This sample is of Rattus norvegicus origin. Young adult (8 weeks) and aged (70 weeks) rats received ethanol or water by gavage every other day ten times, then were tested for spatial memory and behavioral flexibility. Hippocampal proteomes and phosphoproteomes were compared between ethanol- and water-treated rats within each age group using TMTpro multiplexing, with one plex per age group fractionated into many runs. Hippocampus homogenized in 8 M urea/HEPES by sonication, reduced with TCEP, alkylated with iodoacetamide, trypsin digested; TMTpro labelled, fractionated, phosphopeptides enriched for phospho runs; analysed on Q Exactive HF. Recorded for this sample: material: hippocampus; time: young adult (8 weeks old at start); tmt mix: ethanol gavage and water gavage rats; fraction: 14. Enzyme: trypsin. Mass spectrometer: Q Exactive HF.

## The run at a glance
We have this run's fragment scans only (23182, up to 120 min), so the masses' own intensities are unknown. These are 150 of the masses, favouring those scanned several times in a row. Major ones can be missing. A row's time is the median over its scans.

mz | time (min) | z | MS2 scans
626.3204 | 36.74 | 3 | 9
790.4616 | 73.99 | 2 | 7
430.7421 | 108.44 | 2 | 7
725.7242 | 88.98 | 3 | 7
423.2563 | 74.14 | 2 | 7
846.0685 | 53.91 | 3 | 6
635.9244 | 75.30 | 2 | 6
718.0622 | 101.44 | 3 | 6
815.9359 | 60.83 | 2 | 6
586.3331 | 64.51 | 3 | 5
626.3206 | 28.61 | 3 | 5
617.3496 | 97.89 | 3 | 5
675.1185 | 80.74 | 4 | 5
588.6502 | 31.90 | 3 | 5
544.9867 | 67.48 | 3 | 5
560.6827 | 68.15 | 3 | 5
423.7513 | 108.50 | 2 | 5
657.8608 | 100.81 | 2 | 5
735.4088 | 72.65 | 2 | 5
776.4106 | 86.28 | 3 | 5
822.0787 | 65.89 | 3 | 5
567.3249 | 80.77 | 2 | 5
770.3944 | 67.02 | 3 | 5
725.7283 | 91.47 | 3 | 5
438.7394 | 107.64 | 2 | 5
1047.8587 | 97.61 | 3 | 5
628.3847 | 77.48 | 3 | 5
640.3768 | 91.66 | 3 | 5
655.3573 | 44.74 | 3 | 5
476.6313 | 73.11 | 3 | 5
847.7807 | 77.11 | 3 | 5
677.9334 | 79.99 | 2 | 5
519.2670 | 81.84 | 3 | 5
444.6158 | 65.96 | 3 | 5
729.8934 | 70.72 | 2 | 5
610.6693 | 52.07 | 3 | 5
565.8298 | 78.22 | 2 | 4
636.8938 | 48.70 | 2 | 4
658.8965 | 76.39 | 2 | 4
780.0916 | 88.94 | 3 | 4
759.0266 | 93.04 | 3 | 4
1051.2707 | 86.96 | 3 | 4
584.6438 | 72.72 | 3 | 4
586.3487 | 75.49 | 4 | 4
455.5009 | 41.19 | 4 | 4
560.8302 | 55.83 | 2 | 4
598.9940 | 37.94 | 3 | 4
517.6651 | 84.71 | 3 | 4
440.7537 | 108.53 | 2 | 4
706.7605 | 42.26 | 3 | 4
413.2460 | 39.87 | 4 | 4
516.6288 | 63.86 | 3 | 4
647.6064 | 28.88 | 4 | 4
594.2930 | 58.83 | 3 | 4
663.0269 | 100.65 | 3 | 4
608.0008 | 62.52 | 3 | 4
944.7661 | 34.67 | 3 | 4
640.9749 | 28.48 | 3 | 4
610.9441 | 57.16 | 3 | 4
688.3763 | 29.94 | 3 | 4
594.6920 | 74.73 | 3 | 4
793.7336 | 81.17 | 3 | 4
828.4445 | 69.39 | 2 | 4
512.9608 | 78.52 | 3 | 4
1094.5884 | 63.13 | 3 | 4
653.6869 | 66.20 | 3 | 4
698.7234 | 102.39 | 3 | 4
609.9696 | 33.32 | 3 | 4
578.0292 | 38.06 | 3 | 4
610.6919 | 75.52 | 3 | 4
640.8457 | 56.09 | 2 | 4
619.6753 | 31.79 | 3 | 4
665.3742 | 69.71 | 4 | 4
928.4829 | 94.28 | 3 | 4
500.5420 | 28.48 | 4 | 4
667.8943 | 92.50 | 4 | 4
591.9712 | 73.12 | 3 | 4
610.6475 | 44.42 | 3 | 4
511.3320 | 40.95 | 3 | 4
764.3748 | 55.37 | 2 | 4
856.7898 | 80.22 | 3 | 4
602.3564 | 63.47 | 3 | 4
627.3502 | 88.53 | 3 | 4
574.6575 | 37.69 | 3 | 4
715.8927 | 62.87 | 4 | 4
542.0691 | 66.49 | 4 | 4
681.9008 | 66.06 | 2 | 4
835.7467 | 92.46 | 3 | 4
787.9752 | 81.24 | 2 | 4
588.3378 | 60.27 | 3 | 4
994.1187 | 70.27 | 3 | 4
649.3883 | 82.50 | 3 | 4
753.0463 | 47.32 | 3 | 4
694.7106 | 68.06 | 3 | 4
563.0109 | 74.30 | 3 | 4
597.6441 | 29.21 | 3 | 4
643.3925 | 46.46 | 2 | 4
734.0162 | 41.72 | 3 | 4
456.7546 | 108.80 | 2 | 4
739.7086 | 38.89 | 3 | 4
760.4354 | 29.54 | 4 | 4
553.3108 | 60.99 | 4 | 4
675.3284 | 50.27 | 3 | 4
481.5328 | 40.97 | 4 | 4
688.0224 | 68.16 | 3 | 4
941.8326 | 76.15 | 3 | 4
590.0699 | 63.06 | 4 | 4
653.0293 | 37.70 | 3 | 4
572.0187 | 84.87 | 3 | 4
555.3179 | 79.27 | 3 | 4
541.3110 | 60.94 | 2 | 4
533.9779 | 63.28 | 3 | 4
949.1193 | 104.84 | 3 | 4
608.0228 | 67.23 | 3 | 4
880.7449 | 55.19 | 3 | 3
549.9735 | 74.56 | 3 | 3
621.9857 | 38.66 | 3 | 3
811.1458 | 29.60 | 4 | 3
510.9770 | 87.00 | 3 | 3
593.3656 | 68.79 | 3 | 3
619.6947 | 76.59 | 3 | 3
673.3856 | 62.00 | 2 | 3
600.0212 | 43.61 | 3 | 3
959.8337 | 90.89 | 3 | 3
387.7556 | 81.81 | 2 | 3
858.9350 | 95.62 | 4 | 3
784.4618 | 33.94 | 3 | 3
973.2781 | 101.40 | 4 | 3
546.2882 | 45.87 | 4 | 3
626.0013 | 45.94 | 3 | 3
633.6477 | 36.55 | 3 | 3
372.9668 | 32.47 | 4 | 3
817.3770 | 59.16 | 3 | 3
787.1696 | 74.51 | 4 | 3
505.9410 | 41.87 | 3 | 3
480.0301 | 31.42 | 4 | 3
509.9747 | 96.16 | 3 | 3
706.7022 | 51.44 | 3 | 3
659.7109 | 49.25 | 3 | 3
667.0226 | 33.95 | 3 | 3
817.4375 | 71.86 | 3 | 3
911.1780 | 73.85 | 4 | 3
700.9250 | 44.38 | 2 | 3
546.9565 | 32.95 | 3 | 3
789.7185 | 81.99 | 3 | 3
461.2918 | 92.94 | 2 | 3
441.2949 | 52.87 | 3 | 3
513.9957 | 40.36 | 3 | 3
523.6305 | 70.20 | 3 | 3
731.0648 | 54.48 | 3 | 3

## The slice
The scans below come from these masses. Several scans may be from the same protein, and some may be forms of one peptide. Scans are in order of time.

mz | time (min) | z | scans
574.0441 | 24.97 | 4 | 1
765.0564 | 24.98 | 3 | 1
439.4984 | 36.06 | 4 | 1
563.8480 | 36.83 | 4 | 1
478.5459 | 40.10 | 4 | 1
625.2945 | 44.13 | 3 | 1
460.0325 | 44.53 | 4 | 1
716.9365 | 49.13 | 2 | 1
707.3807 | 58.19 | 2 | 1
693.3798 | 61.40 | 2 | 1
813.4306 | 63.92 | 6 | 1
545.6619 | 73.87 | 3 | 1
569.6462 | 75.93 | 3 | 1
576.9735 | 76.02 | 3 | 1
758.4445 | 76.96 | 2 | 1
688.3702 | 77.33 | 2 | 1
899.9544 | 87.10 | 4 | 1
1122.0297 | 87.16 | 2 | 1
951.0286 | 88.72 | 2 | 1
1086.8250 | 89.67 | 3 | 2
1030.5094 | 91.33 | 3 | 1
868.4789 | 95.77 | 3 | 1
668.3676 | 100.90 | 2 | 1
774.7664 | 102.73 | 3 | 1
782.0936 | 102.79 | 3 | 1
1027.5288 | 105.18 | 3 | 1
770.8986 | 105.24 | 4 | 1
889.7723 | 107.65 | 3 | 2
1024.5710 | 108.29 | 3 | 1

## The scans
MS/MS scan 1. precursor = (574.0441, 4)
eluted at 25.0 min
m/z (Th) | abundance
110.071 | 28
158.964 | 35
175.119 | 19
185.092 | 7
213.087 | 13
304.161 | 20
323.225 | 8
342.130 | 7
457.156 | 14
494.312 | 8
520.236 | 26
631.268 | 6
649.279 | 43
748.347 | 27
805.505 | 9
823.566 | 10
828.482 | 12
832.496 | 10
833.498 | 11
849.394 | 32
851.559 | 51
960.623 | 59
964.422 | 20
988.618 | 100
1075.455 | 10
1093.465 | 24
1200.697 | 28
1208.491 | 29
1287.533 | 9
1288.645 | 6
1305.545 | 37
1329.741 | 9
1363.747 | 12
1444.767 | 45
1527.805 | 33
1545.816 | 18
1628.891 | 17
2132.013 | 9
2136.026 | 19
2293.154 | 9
Fragment assignments: 175.119 [y1 +R]; 304.161 [y2 +E]; 520.236 [y4 +SE]; 649.279 [y5 +E]; 748.347 [y6 +V]; 849.394 [y7 +T]; 964.422 [y8 +D]; 1093.465 [y9 +E]; 1208.491 [y10 +D]; 1305.545 [y11 +P]; 851.559 [b2 +(+304.21)-NK(+304.21)]; 988.618 [b3 +H]; 1200.697 [b5 +PD]; 1329.741 [b6 +E]; 1444.767 [b7 +D]; 1545.816 [b8 +T]; 631.268 [y5-H2O]; 1075.455 [y9-H2O]; 1287.533 [y11-H2O]; 1527.805 [b8-H2O]; 823.566 [a2]; 960.623 [a3]; 2293.154 [p]; 185.092 [PD-CO internal]; 213.087 [PD internal]; 342.130 [PDE internal]; 457.156 [PDED internal]; 110.071 [Imm-H]
Proposed peptide: (+304.21)-NK(+304.21)HPDEDTVESEER
Posterior probability: 99%

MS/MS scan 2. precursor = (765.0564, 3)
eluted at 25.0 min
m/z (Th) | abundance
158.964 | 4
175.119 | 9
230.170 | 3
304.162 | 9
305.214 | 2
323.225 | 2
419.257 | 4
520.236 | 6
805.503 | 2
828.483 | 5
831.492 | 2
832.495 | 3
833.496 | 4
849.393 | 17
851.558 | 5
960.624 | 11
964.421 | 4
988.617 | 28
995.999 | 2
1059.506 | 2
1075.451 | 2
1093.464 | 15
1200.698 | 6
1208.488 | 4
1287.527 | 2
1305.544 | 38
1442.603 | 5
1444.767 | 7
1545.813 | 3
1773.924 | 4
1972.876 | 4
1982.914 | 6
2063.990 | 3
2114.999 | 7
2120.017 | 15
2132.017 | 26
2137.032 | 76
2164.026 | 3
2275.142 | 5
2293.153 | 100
Same neutral mass as scan 1, in a different charge state and at about the same time. Recurring here: that scan's y1, y2, y4, y7, y8, y9, y10 and y11.
Fragment assignments: 175.119 [y1 +R]; 304.162 [y2 +E]; 520.236 [y4 +SE]; 849.393 [y7 +TVE]; 964.421 [y8 +D]; 1093.464 [y9 +E]; 1208.488 [y10 +D]; 1305.544 [y11 +P]; 1442.603 [y12 +H]; 419.257 [b1 +(+304.21)-N]; 851.558 [b2 +K(+304.21)]; 988.617 [b3 +H]; 1200.698 [b5 +PD]; 1444.767 [b7 +ED]; 1545.813 [b8 +T]; 1773.924 [b10 +VE]; 1075.451 [y9-H2O]; 1287.527 [y11-H2O]; 960.624 [a3]; 2293.153 [p]; 305.214 [intact tag]
Proposed peptide: (+304.21)-NK(+304.21)HPDEDTVESEER
Posterior probability: 99%

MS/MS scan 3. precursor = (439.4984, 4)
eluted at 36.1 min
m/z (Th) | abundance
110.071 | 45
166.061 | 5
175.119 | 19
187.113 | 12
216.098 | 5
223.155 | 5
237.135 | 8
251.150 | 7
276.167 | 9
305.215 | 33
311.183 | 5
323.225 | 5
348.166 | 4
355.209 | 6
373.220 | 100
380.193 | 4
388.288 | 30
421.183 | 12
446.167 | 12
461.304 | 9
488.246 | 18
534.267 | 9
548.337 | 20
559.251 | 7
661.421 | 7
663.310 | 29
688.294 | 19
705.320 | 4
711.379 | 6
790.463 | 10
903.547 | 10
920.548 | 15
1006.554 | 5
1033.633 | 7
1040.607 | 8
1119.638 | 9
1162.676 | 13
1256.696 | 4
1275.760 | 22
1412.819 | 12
Fragment assignments: 175.119 [y1 +R]; 276.167 [y2 +T]; 373.220 [y3 +P]; 187.113 [y3++]; 488.246 [y4 +D]; 920.548 [y5 +K(+304.21)]; 1033.633 [y6 +I]; 1162.676 [y7 +E]; 1275.760 [y8 +L]; 1412.819 [y9 +H]; 355.209 [y3-H2O]; 705.320 [b6-NH3]; 216.098 [a2]; 223.155 [HL-CO internal]; 237.135 [VH internal]; 251.150 [HL internal]; 380.193 [HLE internal]; 548.337 [K(+304.21)D internal]; 661.421 [IK(+304.21)D internal]; 790.463 [EIK(+304.21)D internal]; 110.071 [Imm-H]; 305.215 [intact tag]
Proposed peptide: NEVHLEIK(+304.21)DPTR
Posterior probability: 99%

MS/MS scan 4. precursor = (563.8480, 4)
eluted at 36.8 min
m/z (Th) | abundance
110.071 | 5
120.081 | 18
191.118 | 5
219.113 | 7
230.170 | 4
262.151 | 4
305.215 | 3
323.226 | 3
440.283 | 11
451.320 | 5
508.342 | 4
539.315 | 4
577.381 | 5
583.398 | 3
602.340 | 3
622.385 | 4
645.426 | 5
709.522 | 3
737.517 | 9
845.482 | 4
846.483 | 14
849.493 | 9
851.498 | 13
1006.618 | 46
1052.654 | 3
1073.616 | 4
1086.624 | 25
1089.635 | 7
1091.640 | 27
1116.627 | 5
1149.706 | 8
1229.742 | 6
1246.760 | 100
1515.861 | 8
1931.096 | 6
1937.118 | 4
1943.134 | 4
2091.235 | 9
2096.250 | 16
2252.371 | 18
Fragment assignments: 451.320 [y1 +K(+304.21)]; 645.426 [y3 +PP]; 1052.654 [y7]; 1149.706 [y8 +P]; 1246.760 [y9 +P]; 1515.861 [y12 +PGD]; 737.517 [b1 +(+304.21)-K(+304.21)]; 1006.618 [b4 +PGD]; 1229.742 [y9-NH3]; 709.522 [a1]; 2252.371 [p]; 602.340 [PPGPPR internal]; 305.215 [intact tag]
Proposed peptide: (+304.21)-K(+304.21)PGDPPGPPRPPK(+304.21)
Posterior probability: 99%

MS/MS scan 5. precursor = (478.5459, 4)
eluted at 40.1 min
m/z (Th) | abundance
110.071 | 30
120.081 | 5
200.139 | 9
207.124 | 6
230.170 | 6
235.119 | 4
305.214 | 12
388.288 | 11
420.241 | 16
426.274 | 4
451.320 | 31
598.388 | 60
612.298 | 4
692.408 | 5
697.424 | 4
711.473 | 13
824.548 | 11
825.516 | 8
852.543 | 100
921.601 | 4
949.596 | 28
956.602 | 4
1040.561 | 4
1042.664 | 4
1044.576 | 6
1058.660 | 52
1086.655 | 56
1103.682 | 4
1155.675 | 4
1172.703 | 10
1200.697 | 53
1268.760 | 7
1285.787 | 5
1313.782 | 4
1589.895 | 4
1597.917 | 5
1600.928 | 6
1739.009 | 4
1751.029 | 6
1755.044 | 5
Fragment assignments: 451.320 [y1 +K(+304.21)]; 598.388 [y2 +F]; 711.473 [y3 +I]; 825.516 [y4 +N]; 420.241 [b1 +(+304.21)-D]; 852.543 [b2 +K(+304.21)]; 949.596 [b3 +P]; 1086.655 [b4 +H]; 1200.697 [b5 +N]; 1313.782 [b6 +I]; 824.548 [a2]; 921.601 [a3]; 1058.660 [a4]; 1172.703 [a5]; 1285.787 [a6]; 207.124 [PH-CO internal]; 235.119 [PH internal]; 110.071 [Imm-H]; 120.081 [Imm-F]; 305.214 [intact tag]
Proposed peptide: (+304.21)-DK(+304.21)PHNIFK(+304.21)
Posterior probability: 99%

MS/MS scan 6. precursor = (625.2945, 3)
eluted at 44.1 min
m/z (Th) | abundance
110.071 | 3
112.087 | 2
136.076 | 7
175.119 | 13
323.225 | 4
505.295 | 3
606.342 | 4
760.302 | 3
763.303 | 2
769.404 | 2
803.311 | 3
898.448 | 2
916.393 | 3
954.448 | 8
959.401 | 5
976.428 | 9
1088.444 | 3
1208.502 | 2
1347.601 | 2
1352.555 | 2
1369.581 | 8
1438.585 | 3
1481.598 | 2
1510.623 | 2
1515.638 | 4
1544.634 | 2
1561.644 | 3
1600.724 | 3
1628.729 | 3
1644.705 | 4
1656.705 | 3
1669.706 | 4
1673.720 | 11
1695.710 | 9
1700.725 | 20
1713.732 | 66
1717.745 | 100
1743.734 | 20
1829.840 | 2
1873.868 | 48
Fragment assignments: 175.119 [y1 +R]; 954.448 [y8]; 1369.581 [y11 +TYE(+21.98)]; 505.295 [b2 +(+304.21)-AE]; 606.342 [b3 +T]; 769.404 [b4 +Y]; 1628.729 [b11]; 1088.444 [y9-NH3]; 1352.555 [y11-NH3]; 1481.598 [y12-NH3]; 1600.724 [a11]; 1873.868 [p]; 112.087 [Imm-R-NH3]; 136.076 [Imm-Y]
Proposed peptide: (+304.21)-AETYEGVYQC(+57.02)TAR with a sodium ion in place of a proton (+21.982 Da) (unlocalised)
Posterior probability: 40%
Next best: another sequence or form, probability 60%

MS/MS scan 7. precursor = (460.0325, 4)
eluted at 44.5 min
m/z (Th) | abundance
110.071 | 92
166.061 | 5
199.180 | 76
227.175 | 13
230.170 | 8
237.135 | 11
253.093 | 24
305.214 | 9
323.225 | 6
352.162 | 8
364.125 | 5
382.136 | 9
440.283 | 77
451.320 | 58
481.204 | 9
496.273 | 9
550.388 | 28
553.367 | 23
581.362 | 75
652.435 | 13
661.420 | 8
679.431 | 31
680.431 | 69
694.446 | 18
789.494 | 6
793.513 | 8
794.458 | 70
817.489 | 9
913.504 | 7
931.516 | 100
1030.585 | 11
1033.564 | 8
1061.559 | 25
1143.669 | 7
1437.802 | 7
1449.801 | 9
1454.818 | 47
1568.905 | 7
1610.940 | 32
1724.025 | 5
Fragment assignments: 451.320 [y1 +K(+304.21)]; 550.388 [y2 +V]; 679.431 [y3 +E]; 794.458 [y4 +D]; 931.516 [y5 +H]; 1030.585 [y6 +V]; 1143.669 [y7 +I]; 694.446 [b3 +(+304.21)-IIY]; 661.420 [y3-H2O]; 913.504 [y5-H2O]; 237.135 [VH internal]; 253.093 [HD internal]; 352.162 [VHD internal]; 364.125 [HDE-H2O internal]; 382.136 [HDE internal]; 481.204 [VHDE internal]; 110.071 [Imm-H]; 305.214 [intact tag]
Proposed peptide: (+304.21)-IIYIVHDEVK(+304.21)
Posterior probability: 90%
Next best: (+304.21)-IYIIVHDEVK(+304.21), probability 5%

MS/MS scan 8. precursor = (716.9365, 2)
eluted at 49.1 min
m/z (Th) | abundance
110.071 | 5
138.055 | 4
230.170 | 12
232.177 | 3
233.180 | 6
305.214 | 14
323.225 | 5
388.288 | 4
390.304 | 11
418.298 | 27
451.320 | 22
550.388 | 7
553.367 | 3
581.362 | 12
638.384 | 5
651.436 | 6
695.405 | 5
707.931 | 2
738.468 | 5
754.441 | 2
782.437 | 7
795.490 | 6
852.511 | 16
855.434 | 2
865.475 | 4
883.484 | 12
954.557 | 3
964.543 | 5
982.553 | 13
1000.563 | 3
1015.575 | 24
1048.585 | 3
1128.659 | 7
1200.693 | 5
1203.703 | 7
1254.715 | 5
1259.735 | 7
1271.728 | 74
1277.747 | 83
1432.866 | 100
Fragment assignments: 451.320 [y1 +K(+304.21)]; 550.388 [y2 +V]; 651.436 [y3 +T]; 738.468 [y4 +S]; 795.490 [y5 +G]; 852.511 [y6 +G]; 1015.575 [y7 +Y]; 418.298 [b1 +(+304.21)-L]; 581.362 [b2 +Y]; 638.384 [b3 +G]; 695.405 [b4 +G]; 782.437 [b5 +S]; 883.484 [b6 +T]; 982.553 [b7 +V]; 865.475 [b6-H2O]; 964.543 [b7-H2O]; 390.304 [a1]; 553.367 [a2]; 754.441 [a5]; 954.557 [a7]; 707.931 [p-H2O++]; 1432.866 [p]; 305.214 [intact tag]
Proposed peptide: (+304.21)-LYGGSTVK(+304.21)
Posterior probability: 99%

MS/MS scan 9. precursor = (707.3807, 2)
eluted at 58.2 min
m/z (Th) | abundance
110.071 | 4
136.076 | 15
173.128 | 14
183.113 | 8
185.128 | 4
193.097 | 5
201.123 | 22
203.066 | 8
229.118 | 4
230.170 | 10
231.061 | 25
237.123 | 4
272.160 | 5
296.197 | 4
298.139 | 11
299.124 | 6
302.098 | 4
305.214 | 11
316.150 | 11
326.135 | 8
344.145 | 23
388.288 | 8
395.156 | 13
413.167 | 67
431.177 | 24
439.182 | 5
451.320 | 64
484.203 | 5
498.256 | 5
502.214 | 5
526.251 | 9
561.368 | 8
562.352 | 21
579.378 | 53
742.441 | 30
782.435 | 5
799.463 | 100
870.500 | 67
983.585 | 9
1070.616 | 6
Fragment assignments: 451.320 [y1 +K(+304.21)]; 579.378 [y2 +Q]; 742.441 [y3 +Y]; 799.463 [y4 +G]; 870.500 [y5 +A]; 983.585 [y6 +L]; 1070.616 [y7 +S]; 231.061 [b2 +DD]; 344.145 [b3 +L]; 431.177 [b4 +S]; 561.368 [y2-H2O]; 562.352 [y2-NH3]; 782.435 [y4-NH3]; 326.135 [b3-H2O]; 413.167 [b4-H2O]; 526.251 [b5-H2O]; 203.066 [a2]; 316.150 [a3]; 173.128 [LS-CO internal]; 183.113 [LS-H2O internal]; 185.128 [LA internal]; 201.123 [LS internal]; 229.118 [DL internal]; 272.160 [SLA internal]; 136.076 [Imm-Y]; 305.214 [intact tag]
Proposed peptide: DDLSLAGYQK(+304.21)
Posterior probability: 99%

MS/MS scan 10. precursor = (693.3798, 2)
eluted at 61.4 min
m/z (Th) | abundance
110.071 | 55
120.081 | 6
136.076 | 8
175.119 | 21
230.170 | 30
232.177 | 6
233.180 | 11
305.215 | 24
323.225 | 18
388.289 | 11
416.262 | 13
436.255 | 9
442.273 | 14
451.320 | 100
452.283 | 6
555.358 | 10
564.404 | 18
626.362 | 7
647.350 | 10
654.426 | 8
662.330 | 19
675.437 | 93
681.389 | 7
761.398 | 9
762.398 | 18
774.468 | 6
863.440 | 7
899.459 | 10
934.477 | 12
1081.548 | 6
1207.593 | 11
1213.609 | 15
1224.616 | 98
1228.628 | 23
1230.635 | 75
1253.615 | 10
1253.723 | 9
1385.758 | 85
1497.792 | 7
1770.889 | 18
Fragment assignments: 175.119 [y1 +R]; 762.398 [y7]; 863.440 [y8 +T]; 934.477 [y9 +A]; 452.283 [b1 +(+304.21)-F]; 681.389 [b4 +ATG]; 1385.758 [p]; 120.081 [Imm-F]; 305.215 [intact tag]
Proposed peptide: (+304.21)-FATGLGC(+57.02)SLR
Posterior probability: 90%

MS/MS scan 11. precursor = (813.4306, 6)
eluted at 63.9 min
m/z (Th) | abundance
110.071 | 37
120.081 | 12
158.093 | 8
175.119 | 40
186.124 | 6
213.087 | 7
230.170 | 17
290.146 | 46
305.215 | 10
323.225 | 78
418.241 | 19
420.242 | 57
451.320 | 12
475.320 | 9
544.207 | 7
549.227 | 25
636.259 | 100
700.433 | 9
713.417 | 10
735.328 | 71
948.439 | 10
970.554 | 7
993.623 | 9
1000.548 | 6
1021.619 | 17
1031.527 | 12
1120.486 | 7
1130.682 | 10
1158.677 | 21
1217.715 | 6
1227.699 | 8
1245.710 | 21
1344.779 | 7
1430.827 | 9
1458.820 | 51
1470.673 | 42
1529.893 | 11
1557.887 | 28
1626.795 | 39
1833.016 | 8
Fragment assignments: nothing assigned
Proposed peptide: unknown

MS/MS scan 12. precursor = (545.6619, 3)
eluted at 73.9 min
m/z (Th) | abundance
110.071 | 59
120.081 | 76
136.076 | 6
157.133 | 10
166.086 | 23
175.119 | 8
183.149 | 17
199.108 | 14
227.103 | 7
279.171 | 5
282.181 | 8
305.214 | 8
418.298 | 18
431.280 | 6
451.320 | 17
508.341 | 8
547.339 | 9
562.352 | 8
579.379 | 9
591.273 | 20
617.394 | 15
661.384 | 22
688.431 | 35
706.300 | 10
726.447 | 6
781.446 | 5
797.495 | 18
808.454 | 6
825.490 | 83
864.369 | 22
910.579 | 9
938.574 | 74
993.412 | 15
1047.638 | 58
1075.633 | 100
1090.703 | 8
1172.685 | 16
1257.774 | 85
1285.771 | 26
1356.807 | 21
Fragment assignments: 166.086 [y1 +F]; 279.171 [y2 +I]; 418.298 [b1 +(+304.21)-L]; 617.394 [b3 +QA]; 688.431 [b4 +A]; 825.490 [b5 +H]; 938.574 [b6 +L]; 1075.633 [b7 +H]; 1172.685 [b8 +P]; 1285.771 [b9 +I]; 1356.807 [b10 +A]; 726.447 [b11-H2O++]; 797.495 [a5]; 910.579 [a6]; 1047.638 [a7]; 1257.774 [a9]; 282.181 [PIA internal]; 110.071 [Imm-H]; 120.081 [Imm-F]; 305.214 [intact tag]
Proposed peptide: (+304.21)-LQAAHLHPIAIF
Posterior probability: 99%

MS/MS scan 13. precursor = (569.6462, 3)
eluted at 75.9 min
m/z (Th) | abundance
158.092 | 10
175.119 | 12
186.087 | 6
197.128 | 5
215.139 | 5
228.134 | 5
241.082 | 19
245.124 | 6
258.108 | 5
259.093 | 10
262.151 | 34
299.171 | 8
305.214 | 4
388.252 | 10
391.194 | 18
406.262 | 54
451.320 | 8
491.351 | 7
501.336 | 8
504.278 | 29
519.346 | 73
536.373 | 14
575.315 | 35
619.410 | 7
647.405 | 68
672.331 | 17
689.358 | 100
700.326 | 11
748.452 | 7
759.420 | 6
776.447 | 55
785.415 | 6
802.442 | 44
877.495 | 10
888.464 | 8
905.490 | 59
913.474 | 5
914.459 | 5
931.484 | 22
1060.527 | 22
Fragment assignments: 175.119 [y1 +R]; 262.151 [y2 +S]; 391.194 [y3 +E]; 504.278 [y4 +L]; 575.315 [y5 +A]; 689.358 [y6 +N]; 802.442 [y7 +I]; 931.484 [y8 +E]; 1060.527 [y9 +E]; 406.262 [b1 +(+304.21)-T]; 519.346 [b2 +L]; 647.405 [b3 +Q]; 776.447 [b4 +E]; 905.490 [b5 +E]; 158.092 [y1-NH3]; 245.124 [y2-NH3]; 672.331 [y6-NH3]; 785.415 [y7-NH3]; 913.474 [y8-H2O]; 914.459 [y8-NH3]; 501.336 [b2-H2O]; 759.420 [b4-NH3]; 888.464 [b5-NH3]; 491.351 [a2]; 619.410 [a3]; 748.452 [a4]; 877.495 [a5]; 186.087 [NA internal]; 228.134 [IN internal]; 241.082 [EE-H2O internal]; 258.108 [QE internal]; 259.093 [EE internal]; 299.171 [INA internal]; 305.214 [intact tag]
Proposed peptide: (+304.21)-TLQEEINALESR
Posterior probability: 99%

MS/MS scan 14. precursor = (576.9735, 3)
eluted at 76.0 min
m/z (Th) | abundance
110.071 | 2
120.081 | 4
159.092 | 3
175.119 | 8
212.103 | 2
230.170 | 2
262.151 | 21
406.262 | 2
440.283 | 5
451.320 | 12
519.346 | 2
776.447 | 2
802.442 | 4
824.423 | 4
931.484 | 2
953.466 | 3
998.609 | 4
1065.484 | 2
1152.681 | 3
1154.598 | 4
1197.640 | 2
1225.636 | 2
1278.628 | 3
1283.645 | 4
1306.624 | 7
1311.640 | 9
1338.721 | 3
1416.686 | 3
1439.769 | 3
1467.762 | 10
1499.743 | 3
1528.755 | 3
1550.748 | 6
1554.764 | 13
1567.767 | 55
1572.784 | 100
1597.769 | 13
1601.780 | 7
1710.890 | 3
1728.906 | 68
Relative to scan 13, the neutral mass is about 21.98 Da heavier. Recurring here: scan 13's b1, b2, b4, y1, y2 and y7. Moved by the same mass: scan 13's y8 to 953.466.
Fragment assignments: 175.119 [y1 +R]; 262.151 [y2 +S]; 802.442 [y7]; 953.466 [y8 +E(+21.98)]; 406.262 [b1 +(+304.21)-T]; 519.346 [b2 +L]; 776.447 [b4 +QE]; 1154.598 [b7 +E(+21.98)IN]; 1225.636 [b8 +A]; 1338.721 [b9 +L]; 1467.762 [b10 +E]; 1065.484 [y9-NH3]; 1306.624 [y11-NH3]; 1197.640 [a8]; 1439.769 [a10]; 1728.906 [p]
Proposed peptide: (+304.21)-TLQEEINALESR plus a sodium ion in place of a proton (+21.982 Da), site not determined
Posterior probability: 90%

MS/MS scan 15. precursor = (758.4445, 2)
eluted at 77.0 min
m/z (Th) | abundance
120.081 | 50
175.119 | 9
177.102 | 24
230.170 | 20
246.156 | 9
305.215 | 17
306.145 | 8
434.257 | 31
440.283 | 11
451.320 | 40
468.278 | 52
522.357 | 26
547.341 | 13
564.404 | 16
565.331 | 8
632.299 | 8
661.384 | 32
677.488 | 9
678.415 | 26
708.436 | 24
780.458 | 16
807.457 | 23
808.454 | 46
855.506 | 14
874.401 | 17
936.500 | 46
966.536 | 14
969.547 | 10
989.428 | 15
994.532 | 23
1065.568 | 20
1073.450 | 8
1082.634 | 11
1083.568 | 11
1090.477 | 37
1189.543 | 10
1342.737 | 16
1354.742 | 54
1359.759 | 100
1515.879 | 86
Fragment assignments: 451.320 [y1 +K(+304.21)]; 522.357 [y2 +A]; 708.436 [y3 +W]; 855.506 [y4 +F]; 969.547 [y5 +N]; 1082.634 [y6 +L]; 434.257 [b1 +(+304.21)-E]; 547.341 [b2 +L]; 661.384 [b3 +N]; 808.454 [b4 +F]; 994.532 [b5 +W]; 1065.568 [b6 +A]; 780.458 [a4]; 966.536 [a5]; 1515.879 [p]; 120.081 [Imm-F]; 305.215 [intact tag]
Proposed peptide: (+304.21)-ELNFWAK(+304.21)
Posterior probability: 99%

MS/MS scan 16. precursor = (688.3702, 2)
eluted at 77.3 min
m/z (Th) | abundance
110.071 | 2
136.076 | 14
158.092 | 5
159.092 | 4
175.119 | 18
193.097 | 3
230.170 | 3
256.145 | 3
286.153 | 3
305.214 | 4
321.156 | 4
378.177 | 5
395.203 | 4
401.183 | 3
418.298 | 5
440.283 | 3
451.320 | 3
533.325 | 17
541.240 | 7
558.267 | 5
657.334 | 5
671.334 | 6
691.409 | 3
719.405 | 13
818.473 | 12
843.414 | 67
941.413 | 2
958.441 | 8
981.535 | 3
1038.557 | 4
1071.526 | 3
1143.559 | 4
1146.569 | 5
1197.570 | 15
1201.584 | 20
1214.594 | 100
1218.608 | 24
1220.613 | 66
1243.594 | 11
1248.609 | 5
Fragment assignments: 175.119 [y1 +R]; 395.203 [y3 +GY]; 558.267 [y4 +Y]; 657.334 [y5 +V]; 843.414 [y6 +W]; 958.441 [y7 +D]; 418.298 [b1 +(+304.21)-L]; 533.325 [b2 +D]; 719.405 [b3 +W]; 818.473 [b4 +V]; 981.535 [b5 +Y]; 1038.557 [b6 +G]; 158.092 [y1-NH3]; 321.156 [y2-NH3]; 378.177 [y3-NH3]; 541.240 [y4-NH3]; 941.413 [y7-NH3]; 691.409 [a3]; 286.153 [WV internal]; 401.183 [DWV internal]; 136.076 [Imm-Y]; 159.092 [Imm-W]; 305.214 [intact tag]
Proposed peptide: (+304.21)-LDWVYGYR
Posterior probability: 99%

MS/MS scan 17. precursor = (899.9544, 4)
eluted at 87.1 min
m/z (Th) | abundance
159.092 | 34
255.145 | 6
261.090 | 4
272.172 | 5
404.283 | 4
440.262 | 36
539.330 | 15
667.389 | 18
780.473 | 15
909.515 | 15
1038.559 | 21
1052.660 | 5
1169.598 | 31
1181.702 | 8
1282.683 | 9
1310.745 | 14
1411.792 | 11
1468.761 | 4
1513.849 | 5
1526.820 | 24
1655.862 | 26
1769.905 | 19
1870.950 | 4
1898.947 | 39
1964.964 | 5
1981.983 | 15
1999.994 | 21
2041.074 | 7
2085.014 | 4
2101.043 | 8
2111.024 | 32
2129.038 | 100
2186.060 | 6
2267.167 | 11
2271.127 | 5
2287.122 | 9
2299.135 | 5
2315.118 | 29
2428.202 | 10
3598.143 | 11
Fragment assignments: 272.172 [y2 +PR]; 440.262 [y4 +PA]; 539.330 [y5 +V]; 667.389 [y6 +Q]; 780.473 [y7 +I]; 909.515 [y8 +E]; 1038.559 [y9 +E]; 1169.598 [y10 +M]; 1282.683 [y11 +L]; 1468.761 [y12 +W]; 404.283 [b1 +(+304.21)-V]; 1052.660 [b4 +SK(+304.21)E]; 1181.702 [b5 +E]; 1310.745 [b6 +E]; 1411.792 [b7 +T]; 1526.820 [b8 +D]; 1655.862 [b9 +E]; 1769.905 [b10 +N]; 1898.947 [b11 +E]; 1999.994 [b12 +T]; 2129.038 [b13 +E]; 2315.118 [b14 +W]; 2428.202 [b15 +L]; 255.145 [y2-NH3]; 1981.983 [b12-H2O]; 2111.024 [b13-H2O]; 1870.950 [a11]; 2101.043 [a13]; 2287.122 [a14]; 261.090 [ME internal]; 159.092 [Imm-W]
Proposed peptide: (+304.21)-VSK(+304.21)EEETDENETEWLMEEIQVPAPR
Posterior probability: 99%

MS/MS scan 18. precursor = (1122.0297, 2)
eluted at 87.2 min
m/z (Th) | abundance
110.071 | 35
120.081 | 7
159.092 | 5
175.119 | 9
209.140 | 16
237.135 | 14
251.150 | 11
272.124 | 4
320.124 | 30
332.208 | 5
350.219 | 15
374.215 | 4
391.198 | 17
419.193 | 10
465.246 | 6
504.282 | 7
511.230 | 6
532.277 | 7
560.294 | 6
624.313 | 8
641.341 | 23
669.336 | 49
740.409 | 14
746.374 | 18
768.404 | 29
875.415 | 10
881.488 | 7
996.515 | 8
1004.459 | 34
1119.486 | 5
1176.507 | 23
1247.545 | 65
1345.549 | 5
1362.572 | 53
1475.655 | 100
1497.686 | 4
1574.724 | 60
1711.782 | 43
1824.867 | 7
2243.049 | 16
Fragment assignments: 175.119 [y1 +R]; 374.215 [y3 +QA]; 560.294 [y4 +W]; 746.374 [y5 +W]; 875.415 [y6 +E]; 1004.459 [y7 +E]; 1119.486 [y8 +D]; 1176.507 [y9 +G]; 1247.545 [y10 +A]; 1362.572 [y11 +D]; 1475.655 [y12 +I]; 1574.724 [y13 +V]; 1711.782 [y14 +H]; 1824.867 [y15 +L]; 320.124 [b3 +FGD]; 419.193 [b4 +V]; 532.277 [b5 +L]; 669.336 [b6 +H]; 768.404 [b7 +V]; 881.488 [b8 +I]; 996.515 [b9 +D]; 1497.686 [b14]; 1345.549 [y11-NH3]; 391.198 [a4]; 504.282 [a5]; 641.341 [a6]; 740.409 [a7]; 2243.049 [p]; 209.140 [HV-CO internal]; 237.135 [HV internal]; 251.150 [LH internal]; 272.124 [GDV internal]; 350.219 [VLH internal]; 465.246 [DVLH internal]; 110.071 [Imm-H]; 120.081 [Imm-F]; 159.092 [Imm-W]
Proposed peptide: FGDVLHVIDAGDEEWWQAR
Posterior probability: 99%

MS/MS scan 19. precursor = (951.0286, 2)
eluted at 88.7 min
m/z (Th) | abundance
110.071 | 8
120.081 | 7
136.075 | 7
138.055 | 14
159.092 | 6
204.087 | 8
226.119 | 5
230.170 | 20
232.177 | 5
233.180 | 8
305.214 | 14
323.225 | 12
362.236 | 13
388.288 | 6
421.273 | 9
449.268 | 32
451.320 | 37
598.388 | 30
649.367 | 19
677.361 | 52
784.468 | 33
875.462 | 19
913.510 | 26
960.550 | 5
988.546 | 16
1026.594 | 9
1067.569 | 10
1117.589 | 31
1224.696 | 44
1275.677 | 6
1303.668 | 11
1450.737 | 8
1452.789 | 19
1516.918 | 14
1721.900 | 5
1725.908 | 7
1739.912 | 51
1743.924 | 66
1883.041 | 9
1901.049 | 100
Fragment assignments: 451.320 [y1 +K(+304.21)]; 598.388 [y2 +F]; 784.468 [y3 +W]; 913.510 [y4 +E]; 1026.594 [y5 +I]; 1224.696 [y7 +PT]; 1452.789 [y9 +PM]; 362.236 [b1 +(+304.21)-G]; 449.268 [b2 +S]; 677.361 [b4 +PM]; 875.462 [b6 +PT]; 988.546 [b7 +I]; 1117.589 [b8 +E]; 1303.668 [b9 +W]; 1450.737 [b10 +F]; 421.273 [a2]; 649.367 [a4]; 960.550 [a7]; 1275.677 [a9]; 1901.049 [p]; 120.081 [Imm-F]; 159.092 [Imm-W]; 305.214 [intact tag]
Proposed peptide: (+304.21)-GSPMPTIEWFK(+304.21)
Posterior probability: 99%

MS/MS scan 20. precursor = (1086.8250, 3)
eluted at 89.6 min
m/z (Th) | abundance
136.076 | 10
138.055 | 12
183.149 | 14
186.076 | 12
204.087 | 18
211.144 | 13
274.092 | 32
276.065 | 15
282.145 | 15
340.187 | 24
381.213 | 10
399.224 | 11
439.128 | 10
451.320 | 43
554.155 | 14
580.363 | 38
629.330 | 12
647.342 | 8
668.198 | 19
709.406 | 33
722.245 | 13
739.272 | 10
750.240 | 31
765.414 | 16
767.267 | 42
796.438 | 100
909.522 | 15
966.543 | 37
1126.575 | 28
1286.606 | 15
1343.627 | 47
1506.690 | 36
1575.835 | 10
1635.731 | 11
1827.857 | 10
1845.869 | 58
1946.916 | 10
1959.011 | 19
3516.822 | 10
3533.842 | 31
Fragment assignments: 451.320 [y1 +K(+304.21)]; 580.363 [y2 +E]; 709.406 [y3 +E]; 796.438 [y4 +S]; 909.522 [y5 +L]; 966.543 [y6 +G]; 1126.575 [y7 +C(+57.02)]; 1286.606 [y8 +C(+57.02)]; 1343.627 [y9 +G]; 1506.690 [y10 +Y]; 1635.731 [y11 +E]; 1845.869 [y13 +PL]; 1946.916 [y14 +T]; 276.065 [b2 +C(+57.02)D]; 439.128 [b3 +Y]; 554.155 [b4 +D]; 668.198 [b5 +N]; 767.267 [b6 +V]; 1827.857 [y13-H2O]; 750.240 [b6-NH3]; 739.272 [a6]; 183.149 [PL-CO internal]; 211.144 [PL internal]; 340.187 [PLE internal]; 399.224 [VPTT internal]; 647.342 [PTTVFT internal]; 136.076 [Imm-Y]
Proposed peptide: C(+57.02)DYDNVPTTVFTPLEYGC(+57.02)C(+57.02)GLSEEK(+304.21)
Posterior probability: 99%

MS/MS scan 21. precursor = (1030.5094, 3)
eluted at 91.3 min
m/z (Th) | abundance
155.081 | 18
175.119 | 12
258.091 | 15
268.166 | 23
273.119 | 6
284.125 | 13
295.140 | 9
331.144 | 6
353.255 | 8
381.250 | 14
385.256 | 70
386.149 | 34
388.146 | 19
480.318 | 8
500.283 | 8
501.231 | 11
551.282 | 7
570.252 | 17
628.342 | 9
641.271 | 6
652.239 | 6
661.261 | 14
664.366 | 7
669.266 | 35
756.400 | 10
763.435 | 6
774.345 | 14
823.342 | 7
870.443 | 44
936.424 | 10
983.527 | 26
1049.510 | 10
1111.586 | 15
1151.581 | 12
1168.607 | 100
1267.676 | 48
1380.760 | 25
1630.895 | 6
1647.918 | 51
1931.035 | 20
Fragment assignments: 175.119 [y1 +R]; 385.256 [y3 +PL]; 500.283 [y4 +D]; 628.342 [y5 +Q]; 756.400 [y6 +Q]; 870.443 [y7 +N]; 983.527 [y8 +I]; 1111.586 [y9 +Q]; 1168.607 [y10 +G]; 1267.676 [y11 +V]; 1380.760 [y12 +L]; 1647.918 [y15 +PGL]; 1931.035 [y18 +PGE]; 388.146 [b4]; 501.231 [b5 +L]; 661.261 [b6 +C(+57.02)]; 774.345 [b7 +I]; 1151.581 [y10-NH3]; 1630.895 [y15-NH3]; 155.081 [PG internal]; 258.091 [PC(+57.02) internal]; 268.166 [PGL internal]; 273.119 [SQG internal]; 284.125 [PGE internal]; 331.144 [GLC(+57.02) internal]; 381.250 [PGLL internal]; 386.149 [PC(+57.02)Q internal]; 480.318 [PGLLV internal]; 551.282 [PGEPGL internal]; 669.266 [PC(+57.02)QPGE internal]
Proposed peptide: DSQGLC(+57.02)IPC(+57.02)QPGEPGLLVGQINQQDPLR
Posterior probability: 99%

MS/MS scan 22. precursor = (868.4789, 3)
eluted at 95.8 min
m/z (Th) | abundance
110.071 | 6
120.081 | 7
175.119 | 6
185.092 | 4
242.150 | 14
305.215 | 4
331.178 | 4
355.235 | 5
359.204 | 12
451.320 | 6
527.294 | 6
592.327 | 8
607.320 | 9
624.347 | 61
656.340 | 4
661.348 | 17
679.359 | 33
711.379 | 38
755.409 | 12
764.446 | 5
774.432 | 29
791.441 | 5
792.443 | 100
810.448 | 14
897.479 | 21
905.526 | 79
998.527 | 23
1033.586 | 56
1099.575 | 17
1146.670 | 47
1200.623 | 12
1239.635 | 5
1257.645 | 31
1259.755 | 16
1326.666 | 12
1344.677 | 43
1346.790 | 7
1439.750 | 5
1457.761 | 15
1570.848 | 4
Fragment assignments: 175.119 [y1 +R]; 359.204 [y3 +PS]; 527.294 [y5 +PA]; 624.347 [y6 +P]; 711.379 [y7 +S]; 810.448 [y8 +V]; 897.479 [y9 +S]; 998.527 [y10 +T]; 1099.575 [y11 +T]; 1200.623 [y12 +T]; 1257.645 [y13 +G]; 1344.677 [y14 +S]; 1457.761 [y15 +L]; 1570.848 [y16 +L]; 592.327 [b3 +(+304.21)-SEA]; 679.359 [b4 +S]; 792.443 [b5 +L]; 905.526 [b6 +L]; 1033.586 [b7 +Q]; 1146.670 [b8 +L]; 1259.755 [b9 +L]; 1346.790 [b10 +S]; 607.320 [y6-NH3]; 1239.635 [y13-H2O]; 1326.666 [y14-H2O]; 1439.750 [y15-H2O]; 661.348 [b4-H2O]; 774.432 [b5-H2O]; 764.446 [a5]; 185.092 [SP internal]; 242.150 [LQ internal]; 355.235 [LLQ internal]; 305.215 [intact tag]
Proposed peptide: (+304.21)-SEASLLQLLSGTTTSVSPPAPSR
Posterior probability: 99%

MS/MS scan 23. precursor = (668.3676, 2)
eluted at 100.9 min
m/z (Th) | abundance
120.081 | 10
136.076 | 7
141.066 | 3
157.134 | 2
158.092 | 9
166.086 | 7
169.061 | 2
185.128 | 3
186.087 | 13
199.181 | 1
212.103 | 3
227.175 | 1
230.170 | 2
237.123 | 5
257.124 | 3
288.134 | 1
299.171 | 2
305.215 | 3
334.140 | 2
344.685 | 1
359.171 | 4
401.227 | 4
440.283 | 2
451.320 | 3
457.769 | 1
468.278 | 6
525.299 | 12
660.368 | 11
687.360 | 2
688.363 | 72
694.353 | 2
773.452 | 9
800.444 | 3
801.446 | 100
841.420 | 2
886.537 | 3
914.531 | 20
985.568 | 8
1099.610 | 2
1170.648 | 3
Fragment assignments: 166.086 [y1 +F]; 237.123 [y2 +A]; 468.278 [b1 +(+304.21)-Y]; 525.299 [b2 +G]; 688.363 [b3 +Y]; 801.446 [b4 +L]; 914.531 [b5 +L]; 985.568 [b6 +A]; 1099.610 [b7 +N]; 1170.648 [b8 +A]; 334.140 [y3-NH3]; 440.283 [a1]; 660.368 [a3]; 773.452 [a4]; 886.537 [a5]; 157.134 [LA-CO internal]; 158.092 [AN-CO internal]; 185.128 [LA internal]; 186.087 [AN internal]; 199.181 [LL-CO internal]; 227.175 [LL internal]; 257.124 [ANA internal]; 299.171 [LAN internal]; 120.081 [Imm-F]; 136.076 [Imm-Y]; 305.215 [intact tag]
Proposed peptide: (+304.21)-YGYLLANAF
Posterior probability: 99%

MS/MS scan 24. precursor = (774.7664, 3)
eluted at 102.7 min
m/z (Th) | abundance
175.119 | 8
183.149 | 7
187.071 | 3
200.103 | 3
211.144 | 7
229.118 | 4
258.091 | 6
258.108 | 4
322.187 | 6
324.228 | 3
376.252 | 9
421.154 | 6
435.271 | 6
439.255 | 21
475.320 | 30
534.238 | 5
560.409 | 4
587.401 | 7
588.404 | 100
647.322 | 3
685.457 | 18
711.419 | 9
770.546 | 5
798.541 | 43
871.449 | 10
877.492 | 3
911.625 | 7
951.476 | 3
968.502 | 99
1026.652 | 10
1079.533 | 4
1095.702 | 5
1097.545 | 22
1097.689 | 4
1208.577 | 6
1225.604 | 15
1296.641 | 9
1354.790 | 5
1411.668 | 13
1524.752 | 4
Fragment assignments: 175.119 [y1 +R]; 322.187 [y2 +F]; 435.271 [y3 +L]; 711.419 [y5 +YL]; 871.449 [y6 +C(+57.02)]; 968.502 [y7 +P]; 1097.545 [y8 +E]; 1225.604 [y9 +Q]; 1296.641 [y10 +A]; 1411.668 [y11 +D]; 1524.752 [y12 +L]; 376.252 [b1 +(+304.21)-A]; 475.320 [b2 +V]; 588.404 [b3 +L]; 685.457 [b4 +P]; 798.541 [b5 +L]; 911.625 [b6 +L]; 1026.652 [b7 +D]; 1097.689 [b8 +A]; 1354.790 [b10 +QE]; 951.476 [y7-NH3]; 1079.533 [y8-H2O]; 1208.577 [y9-NH3]; 560.409 [a3]; 770.546 [a5]; 183.149 [LP-CO internal]; 187.071 [DA internal]; 200.103 [AQ internal]; 211.144 [LP internal]; 229.118 [LD internal]; 258.091 [PC(+57.02) internal]; 258.108 [QE internal]; 324.228 [LPL internal]; 421.154 [PC(+57.02)Y internal]; 439.255 [PLLD internal]; 534.238 [PC(+57.02)YL internal]; 647.322 [PC(+57.02)YLL internal]
Proposed peptide: (+304.21)-AVLPLLDAQEPC(+57.02)YLLFR
Posterior probability: 99%

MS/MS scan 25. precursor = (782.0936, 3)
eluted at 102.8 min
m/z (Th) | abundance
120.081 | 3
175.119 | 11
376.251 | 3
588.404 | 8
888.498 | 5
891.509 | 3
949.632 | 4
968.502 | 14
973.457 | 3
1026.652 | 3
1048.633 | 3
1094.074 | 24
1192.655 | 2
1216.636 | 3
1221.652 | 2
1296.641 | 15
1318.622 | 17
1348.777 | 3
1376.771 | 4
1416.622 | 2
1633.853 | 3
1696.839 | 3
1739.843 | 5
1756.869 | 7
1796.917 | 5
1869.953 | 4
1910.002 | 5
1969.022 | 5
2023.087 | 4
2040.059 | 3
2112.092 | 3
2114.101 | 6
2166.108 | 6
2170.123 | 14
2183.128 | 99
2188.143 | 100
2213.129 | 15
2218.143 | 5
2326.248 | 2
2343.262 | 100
Against scan 24, this peptide measures about 21.98 Da heavier. Recurring here: that scan's b1, b3, y1, y7 and y10. Shifted by that mass: scan 24's b7 to 1048.633, b10 to 1376.771.
Fragment assignments: 175.119 [y1 +R]; 968.502 [y7]; 1296.641 [y10 +AQE]; 1756.869 [y14]; 1869.953 [y15 +L]; 1969.022 [y16 +V]; 376.251 [b1 +(+304.21)-A]; 588.404 [b3 +VL]; 1048.633 [b7]; 1376.771 [b10 +AQE]; 1633.853 [b12 +PC(+57.02)]; 1796.917 [b13 +Y]; 1910.002 [b14 +L]; 2023.087 [b15 +L]; 1416.622 [y11-NH3]; 1739.843 [y14-NH3]; 1348.777 [a10]; 120.081 [Imm-F]
Proposed peptide: (+304.21)-AVLPLLDAQEPC(+57.02)YLLFR + a sodium ion in place of a proton (+21.982 Da) (site open)
Posterior probability: 90%

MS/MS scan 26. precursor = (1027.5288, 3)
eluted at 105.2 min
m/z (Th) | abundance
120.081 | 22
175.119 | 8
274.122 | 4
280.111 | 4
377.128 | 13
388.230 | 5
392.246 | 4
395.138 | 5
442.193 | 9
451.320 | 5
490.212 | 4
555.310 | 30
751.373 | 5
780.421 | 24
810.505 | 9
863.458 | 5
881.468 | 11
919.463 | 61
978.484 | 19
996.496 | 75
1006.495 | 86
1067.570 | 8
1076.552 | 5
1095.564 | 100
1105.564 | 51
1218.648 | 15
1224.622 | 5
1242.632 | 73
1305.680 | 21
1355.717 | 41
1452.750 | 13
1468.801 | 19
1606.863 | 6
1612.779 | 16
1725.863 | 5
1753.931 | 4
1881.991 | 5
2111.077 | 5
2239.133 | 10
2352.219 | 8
Fragment assignments: 175.119 [y1 +R]; 388.230 [y3 +NV]; 751.373 [y6 +SFE]; 919.463 [y8 +PA]; 1006.495 [y9 +S]; 1105.564 [y10 +V]; 1218.648 [y11 +L]; 1305.680 [y12 +S]; 1452.750 [y13 +F]; 1612.779 [y14 +C(+57.02)]; 1725.863 [y15 +I]; 392.246 [b1 +(+304.21)-S]; 555.310 [b2 +Y]; 780.421 [b4 +PQ]; 881.468 [b5 +T]; 996.496 [b6 +D]; 1095.564 [b7 +V]; 1242.632 [b8 +F]; 1355.717 [b9 +L]; 1468.801 [b10 +I]; 863.458 [b5-H2O]; 978.484 [b6-H2O]; 1224.622 [b8-H2O]; 1067.570 [a7]; 274.122 [IC(+57.02) internal]; 377.128 [C(+57.02)FS-H2O internal]; 395.138 [C(+57.02)FS internal]; 442.193 [PQTD internal]; 120.081 [Imm-F]
Proposed peptide: (+304.21)-SYPQTDVFLIC(+57.02)FSLVSPASFENVR
Posterior probability: 99%

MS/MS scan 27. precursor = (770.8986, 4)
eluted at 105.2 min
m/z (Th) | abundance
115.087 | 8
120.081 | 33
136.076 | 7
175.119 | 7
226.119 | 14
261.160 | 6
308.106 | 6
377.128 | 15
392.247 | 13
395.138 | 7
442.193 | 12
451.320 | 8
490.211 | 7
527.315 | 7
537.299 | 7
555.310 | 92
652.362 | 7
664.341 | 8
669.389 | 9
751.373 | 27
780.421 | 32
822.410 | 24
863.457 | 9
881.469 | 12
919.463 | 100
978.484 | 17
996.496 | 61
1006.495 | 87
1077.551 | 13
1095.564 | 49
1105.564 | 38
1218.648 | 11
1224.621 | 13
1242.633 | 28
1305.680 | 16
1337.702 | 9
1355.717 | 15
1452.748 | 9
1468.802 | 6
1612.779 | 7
Same neutral mass as scan 26, at another charge and at about the same time. The peaks in common include scan 26's y6, y8, y9, y10, y11, y12, y13 and y14.
Fragment assignments: 175.119 [y1 +R]; 664.341 [y5]; 751.373 [y6 +S]; 822.410 [y7 +A]; 919.463 [y8 +P]; 1006.495 [y9 +S]; 1105.564 [y10 +V]; 1218.648 [y11 +L]; 1305.680 [y12 +S]; 1452.748 [y13 +F]; 1612.779 [y14 +C(+57.02)]; 392.247 [b1 +(+304.21)-S]; 555.310 [b2 +Y]; 652.362 [b3 +P]; 780.421 [b4 +Q]; 881.469 [b5 +T]; 996.496 [b6 +D]; 1095.564 [b7 +V]; 1242.633 [b8 +F]; 1355.717 [b9 +L]; 1468.802 [b10 +I]; 537.299 [b2-H2O]; 863.457 [b5-H2O]; 978.484 [b6-H2O]; 1077.551 [b7-H2O]; 1224.621 [b8-H2O]; 1337.702 [b9-H2O]; 527.315 [a2]; 226.119 [PQ internal]; 261.160 [FL internal]; 308.106 [C(+57.02)F internal]; 377.128 [C(+57.02)FS-H2O internal]; 395.138 [C(+57.02)FS internal]; 442.193 [PQTD internal]; 120.081 [Imm-F]; 136.076 [Imm-Y]
Proposed peptide: (+304.21)-SYPQTDVFLIC(+57.02)FSLVSPASFENVR
Posterior probability: 99%

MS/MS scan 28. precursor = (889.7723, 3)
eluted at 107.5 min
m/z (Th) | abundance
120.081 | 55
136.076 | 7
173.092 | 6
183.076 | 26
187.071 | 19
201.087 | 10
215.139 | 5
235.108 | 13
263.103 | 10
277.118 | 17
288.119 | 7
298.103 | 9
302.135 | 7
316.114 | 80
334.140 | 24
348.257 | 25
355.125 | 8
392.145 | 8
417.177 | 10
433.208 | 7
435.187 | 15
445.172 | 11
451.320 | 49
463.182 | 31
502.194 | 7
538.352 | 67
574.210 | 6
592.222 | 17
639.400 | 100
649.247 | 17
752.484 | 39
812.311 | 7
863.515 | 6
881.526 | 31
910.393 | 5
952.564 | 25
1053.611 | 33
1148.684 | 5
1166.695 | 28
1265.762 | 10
Fragment assignments: 451.320 [y1 +K(+304.21)]; 538.352 [y2 +S]; 639.400 [y3 +T]; 752.484 [y4 +I]; 881.526 [y5 +E]; 952.564 [y6 +A]; 1053.611 [y7 +T]; 1166.695 [y8 +L]; 1265.762 [y9 +V]; 201.087 [b2 +(+42.01)-SA]; 316.114 [b3 +D]; 463.182 [b4 +F]; 592.222 [b5 +E]; 649.247 [b6 +G]; 812.311 [b7 +Y]; 863.515 [y5-H2O]; 1148.684 [y8-H2O]; 183.076 [b2-H2O]; 298.103 [b3-H2O]; 445.172 [b4-H2O]; 574.210 [b5-H2O]; 173.092 [a2]; 288.119 [a3]; 435.187 [a4]; 187.071 [AD internal]; 215.139 [LT internal]; 235.108 [DF-CO internal]; 263.103 [DF internal]; 277.118 [FE internal]; 302.135 [TAE internal]; 334.140 [ADF internal]; 392.145 [DFE internal]; 433.208 [DFAV internal]; 120.081 [Imm-F]; 136.076 [Imm-Y]
Proposed peptide: (+42.01)-SADFEGYEQDFAVLTAEITSK(+304.21)
Posterior probability: 99%

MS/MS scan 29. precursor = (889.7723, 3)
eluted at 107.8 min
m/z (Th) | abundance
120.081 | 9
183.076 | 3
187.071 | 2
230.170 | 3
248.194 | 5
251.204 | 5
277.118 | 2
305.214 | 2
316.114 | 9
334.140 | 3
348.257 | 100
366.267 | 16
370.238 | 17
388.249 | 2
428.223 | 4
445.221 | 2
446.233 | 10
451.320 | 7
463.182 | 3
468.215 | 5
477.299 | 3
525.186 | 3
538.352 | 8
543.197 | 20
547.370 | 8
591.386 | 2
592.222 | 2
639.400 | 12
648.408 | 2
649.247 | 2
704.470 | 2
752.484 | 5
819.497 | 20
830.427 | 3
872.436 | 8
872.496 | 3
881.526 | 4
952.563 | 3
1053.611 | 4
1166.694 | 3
Same precursor as scan 28 and at about the same time. Recurring here: that scan's y1, y2, y3, y4, y5, y6, y7 and y8.
Fragment assignments: 451.320 [y1 +K(+304.21)]; 538.352 [y2 +S]; 639.400 [y3 +T]; 752.484 [y4 +I]; 881.526 [y5 +E]; 952.563 [y6 +A]; 1053.611 [y7 +T]; 1166.694 [y8 +L]; 316.114 [b3 +(+42.01)-SAD]; 463.182 [b4 +F]; 592.222 [b5 +E]; 649.247 [b6 +G]; 183.076 [b2-H2O]; 334.140 [ADF internal]; 120.081 [Imm-F]; 305.214 [intact tag]
Proposed peptide: (+42.01)-SADFEGYEQDFAVLTAEITSK(+304.21)
Posterior probability: 99%

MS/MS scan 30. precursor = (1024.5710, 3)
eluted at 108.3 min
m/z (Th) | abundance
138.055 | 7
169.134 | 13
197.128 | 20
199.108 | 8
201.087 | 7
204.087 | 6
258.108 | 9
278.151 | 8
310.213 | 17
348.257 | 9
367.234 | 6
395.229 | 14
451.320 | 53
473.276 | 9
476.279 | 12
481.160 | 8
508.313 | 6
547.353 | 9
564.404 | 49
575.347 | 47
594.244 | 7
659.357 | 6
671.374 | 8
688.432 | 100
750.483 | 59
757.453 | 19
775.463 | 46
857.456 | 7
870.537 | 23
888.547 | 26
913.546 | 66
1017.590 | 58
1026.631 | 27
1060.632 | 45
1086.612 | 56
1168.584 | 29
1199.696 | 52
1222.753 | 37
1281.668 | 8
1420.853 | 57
Fragment assignments: 451.320 [y1 +K(+304.21)]; 564.404 [y2 +I]; 750.483 [y3 +W]; 913.546 [y4 +Y]; 1026.631 [y5 +I]; 1222.753 [y7 +PV]; 1420.853 [y9 +PT]; 476.279 [b2 +(+304.21)-GN]; 575.347 [b3 +V]; 688.432 [b4 +L]; 775.463 [b5 +S]; 888.547 [b6 +L]; 1017.590 [b7 +E]; 1168.584 [b8 +C(+47.98)]; 1281.668 [b9 +I]; 367.234 [y3-NH3++]; 757.453 [b5-H2O]; 870.537 [b6-H2O]; 547.353 [a3]; 169.134 [PV-CO internal]; 197.128 [PV internal]; 199.108 [PT internal]; 201.087 [AE internal]; 258.108 [AEG internal]; 310.213 [PVI internal]; 395.229 [PTPV internal]; 473.276 [PVIY internal]; 481.160 [SLEC(+47.98) internal]; 508.313 [PTPVI internal]; 659.357 [PVIYW internal]; 671.374 [PTPVIY internal]
Proposed peptide: (+304.21)-GNVLSLEC(+47.98)IAEGLPTPVIYWIK(+304.21)
Posterior probability: 90%

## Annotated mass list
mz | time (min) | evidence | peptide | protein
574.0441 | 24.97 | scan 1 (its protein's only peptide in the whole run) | (+304.21)-NK(+304.21)HPDEDTVESEER | Ppp4r2 (rests on one peptide)
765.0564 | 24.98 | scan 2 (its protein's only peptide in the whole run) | (+304.21)-NK(+304.21)HPDEDTVESEER | Ppp4r2 (rests on one peptide)
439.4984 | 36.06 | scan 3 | NEVHLEIK(+304.21)DPTR | Nrcam
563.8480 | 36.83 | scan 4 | (+304.21)-K(+304.21)PGDPPGPPRPPK(+304.21) | Scaf1
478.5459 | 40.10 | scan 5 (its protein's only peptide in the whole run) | (+304.21)-DK(+304.21)PHNIFK(+304.21) | DnaJ (Hsp40) homolog, subfamily B, member 1 (Predicted), isoform CRA_a (A6IYD8) (rests on one peptide)
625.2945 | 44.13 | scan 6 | (+304.21)-AETYEGVYQC(+57.02)TAR plus a sodium ion in place of a proton (+21.982 Da), site not determined (only a guess) | Nrcam, if the peptide is right
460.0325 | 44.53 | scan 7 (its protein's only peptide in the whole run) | (+304.21)-IIYIVHDEVK(+304.21) | Psma3 (rests on one peptide)
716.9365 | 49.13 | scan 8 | (+304.21)-LYGGSTVK(+304.21) | Txnrd1
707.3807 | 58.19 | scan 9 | DDLSLAGYQK(+304.21) | Twf2
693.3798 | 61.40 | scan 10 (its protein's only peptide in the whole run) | (+304.21)-FATGLGC(+57.02)SLR | Hdac5 (rests on one peptide)
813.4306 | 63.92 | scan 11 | no label | -
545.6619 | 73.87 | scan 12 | (+304.21)-LQAAHLHPIAIF | Dlg4
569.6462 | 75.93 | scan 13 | (+304.21)-TLQEEINALESR | Pfdn4
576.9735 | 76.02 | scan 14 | (+304.21)-TLQEEINALESR + a sodium ion in place of a proton (+21.982 Da) (site open) | Pfdn4
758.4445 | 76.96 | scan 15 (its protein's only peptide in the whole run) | (+304.21)-ELNFWAK(+304.21) | Clpb (rests on one peptide)
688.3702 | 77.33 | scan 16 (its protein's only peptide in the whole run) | (+304.21)-LDWVYGYR | Eml2 (rests on one peptide)
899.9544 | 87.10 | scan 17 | (+304.21)-VSK(+304.21)EEETDENETEWLMEEIQVPAPR | Igf2r
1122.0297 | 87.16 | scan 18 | FGDVLHVIDAGDEEWWQAR | Dlg4
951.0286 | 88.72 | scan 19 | (+304.21)-GSPMPTIEWFK(+304.21) | Nrcam
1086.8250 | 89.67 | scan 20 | C(+57.02)DYDNVPTTVFTPLEYGC(+57.02)C(+57.02)GLSEEK(+304.21) | Txnrd1
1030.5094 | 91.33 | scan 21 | DSQGLC(+57.02)IPC(+57.02)QPGEPGLLVGQINQQDPLR | Slc27a1
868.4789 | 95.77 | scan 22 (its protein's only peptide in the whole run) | (+304.21)-SEASLLQLLSGTTTSVSPPAPSR | Plekhg5 (rests on one peptide)
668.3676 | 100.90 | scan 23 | (+304.21)-YGYLLANAF | Nrcam
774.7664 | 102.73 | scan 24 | (+304.21)-AVLPLLDAQEPC(+57.02)YLLFR | Twf2
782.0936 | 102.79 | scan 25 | (+304.21)-AVLPLLDAQEPC(+57.02)YLLFR with a sodium ion in place of a proton (+21.982 Da); the site is not settled | Twf2
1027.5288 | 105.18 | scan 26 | (+304.21)-SYPQTDVFLIC(+57.02)FSLVSPASFENVR | Rac1
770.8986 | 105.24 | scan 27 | (+304.21)-SYPQTDVFLIC(+57.02)FSLVSPASFENVR | Rac1
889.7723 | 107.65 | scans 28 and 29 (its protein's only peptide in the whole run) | (+42.01)-SADFEGYEQDFAVLTAEITSK(+304.21) | Vti1a (rests on one peptide)
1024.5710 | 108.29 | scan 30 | (+304.21)-GNVLSLEC(+47.98)IAEGLPTPVIYWIK(+304.21) | Nrcam

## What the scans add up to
- Scans 3, 19, 23 and 30: 4 peptides of Neuronal cell adhesion molecule (Nrcam, P97686). These scans cover residues 285-306, 438-446, 480-490 and 536-547 of its 1214 residues. Scan 6 may belong here too.
- Scans 8 and 20: 2 peptides of Thioredoxin reductase 1, cytoplasmic (Txnrd1, O89049). These scans cover residues 357-389 of its 499 residues.
- Scans 9, 24 and 25: 2 peptides of Twinfilin actin-binding protein 2 (Twf2, B0BMY7). These scans cover residues 56-72 and 127-136 of its 425 residues.
- Scans 12 and 18: 2 peptides of Disks large homolog 4 (Dlg4, P31016). These scans cover residues 456-474 and 638-649 of its 724 residues.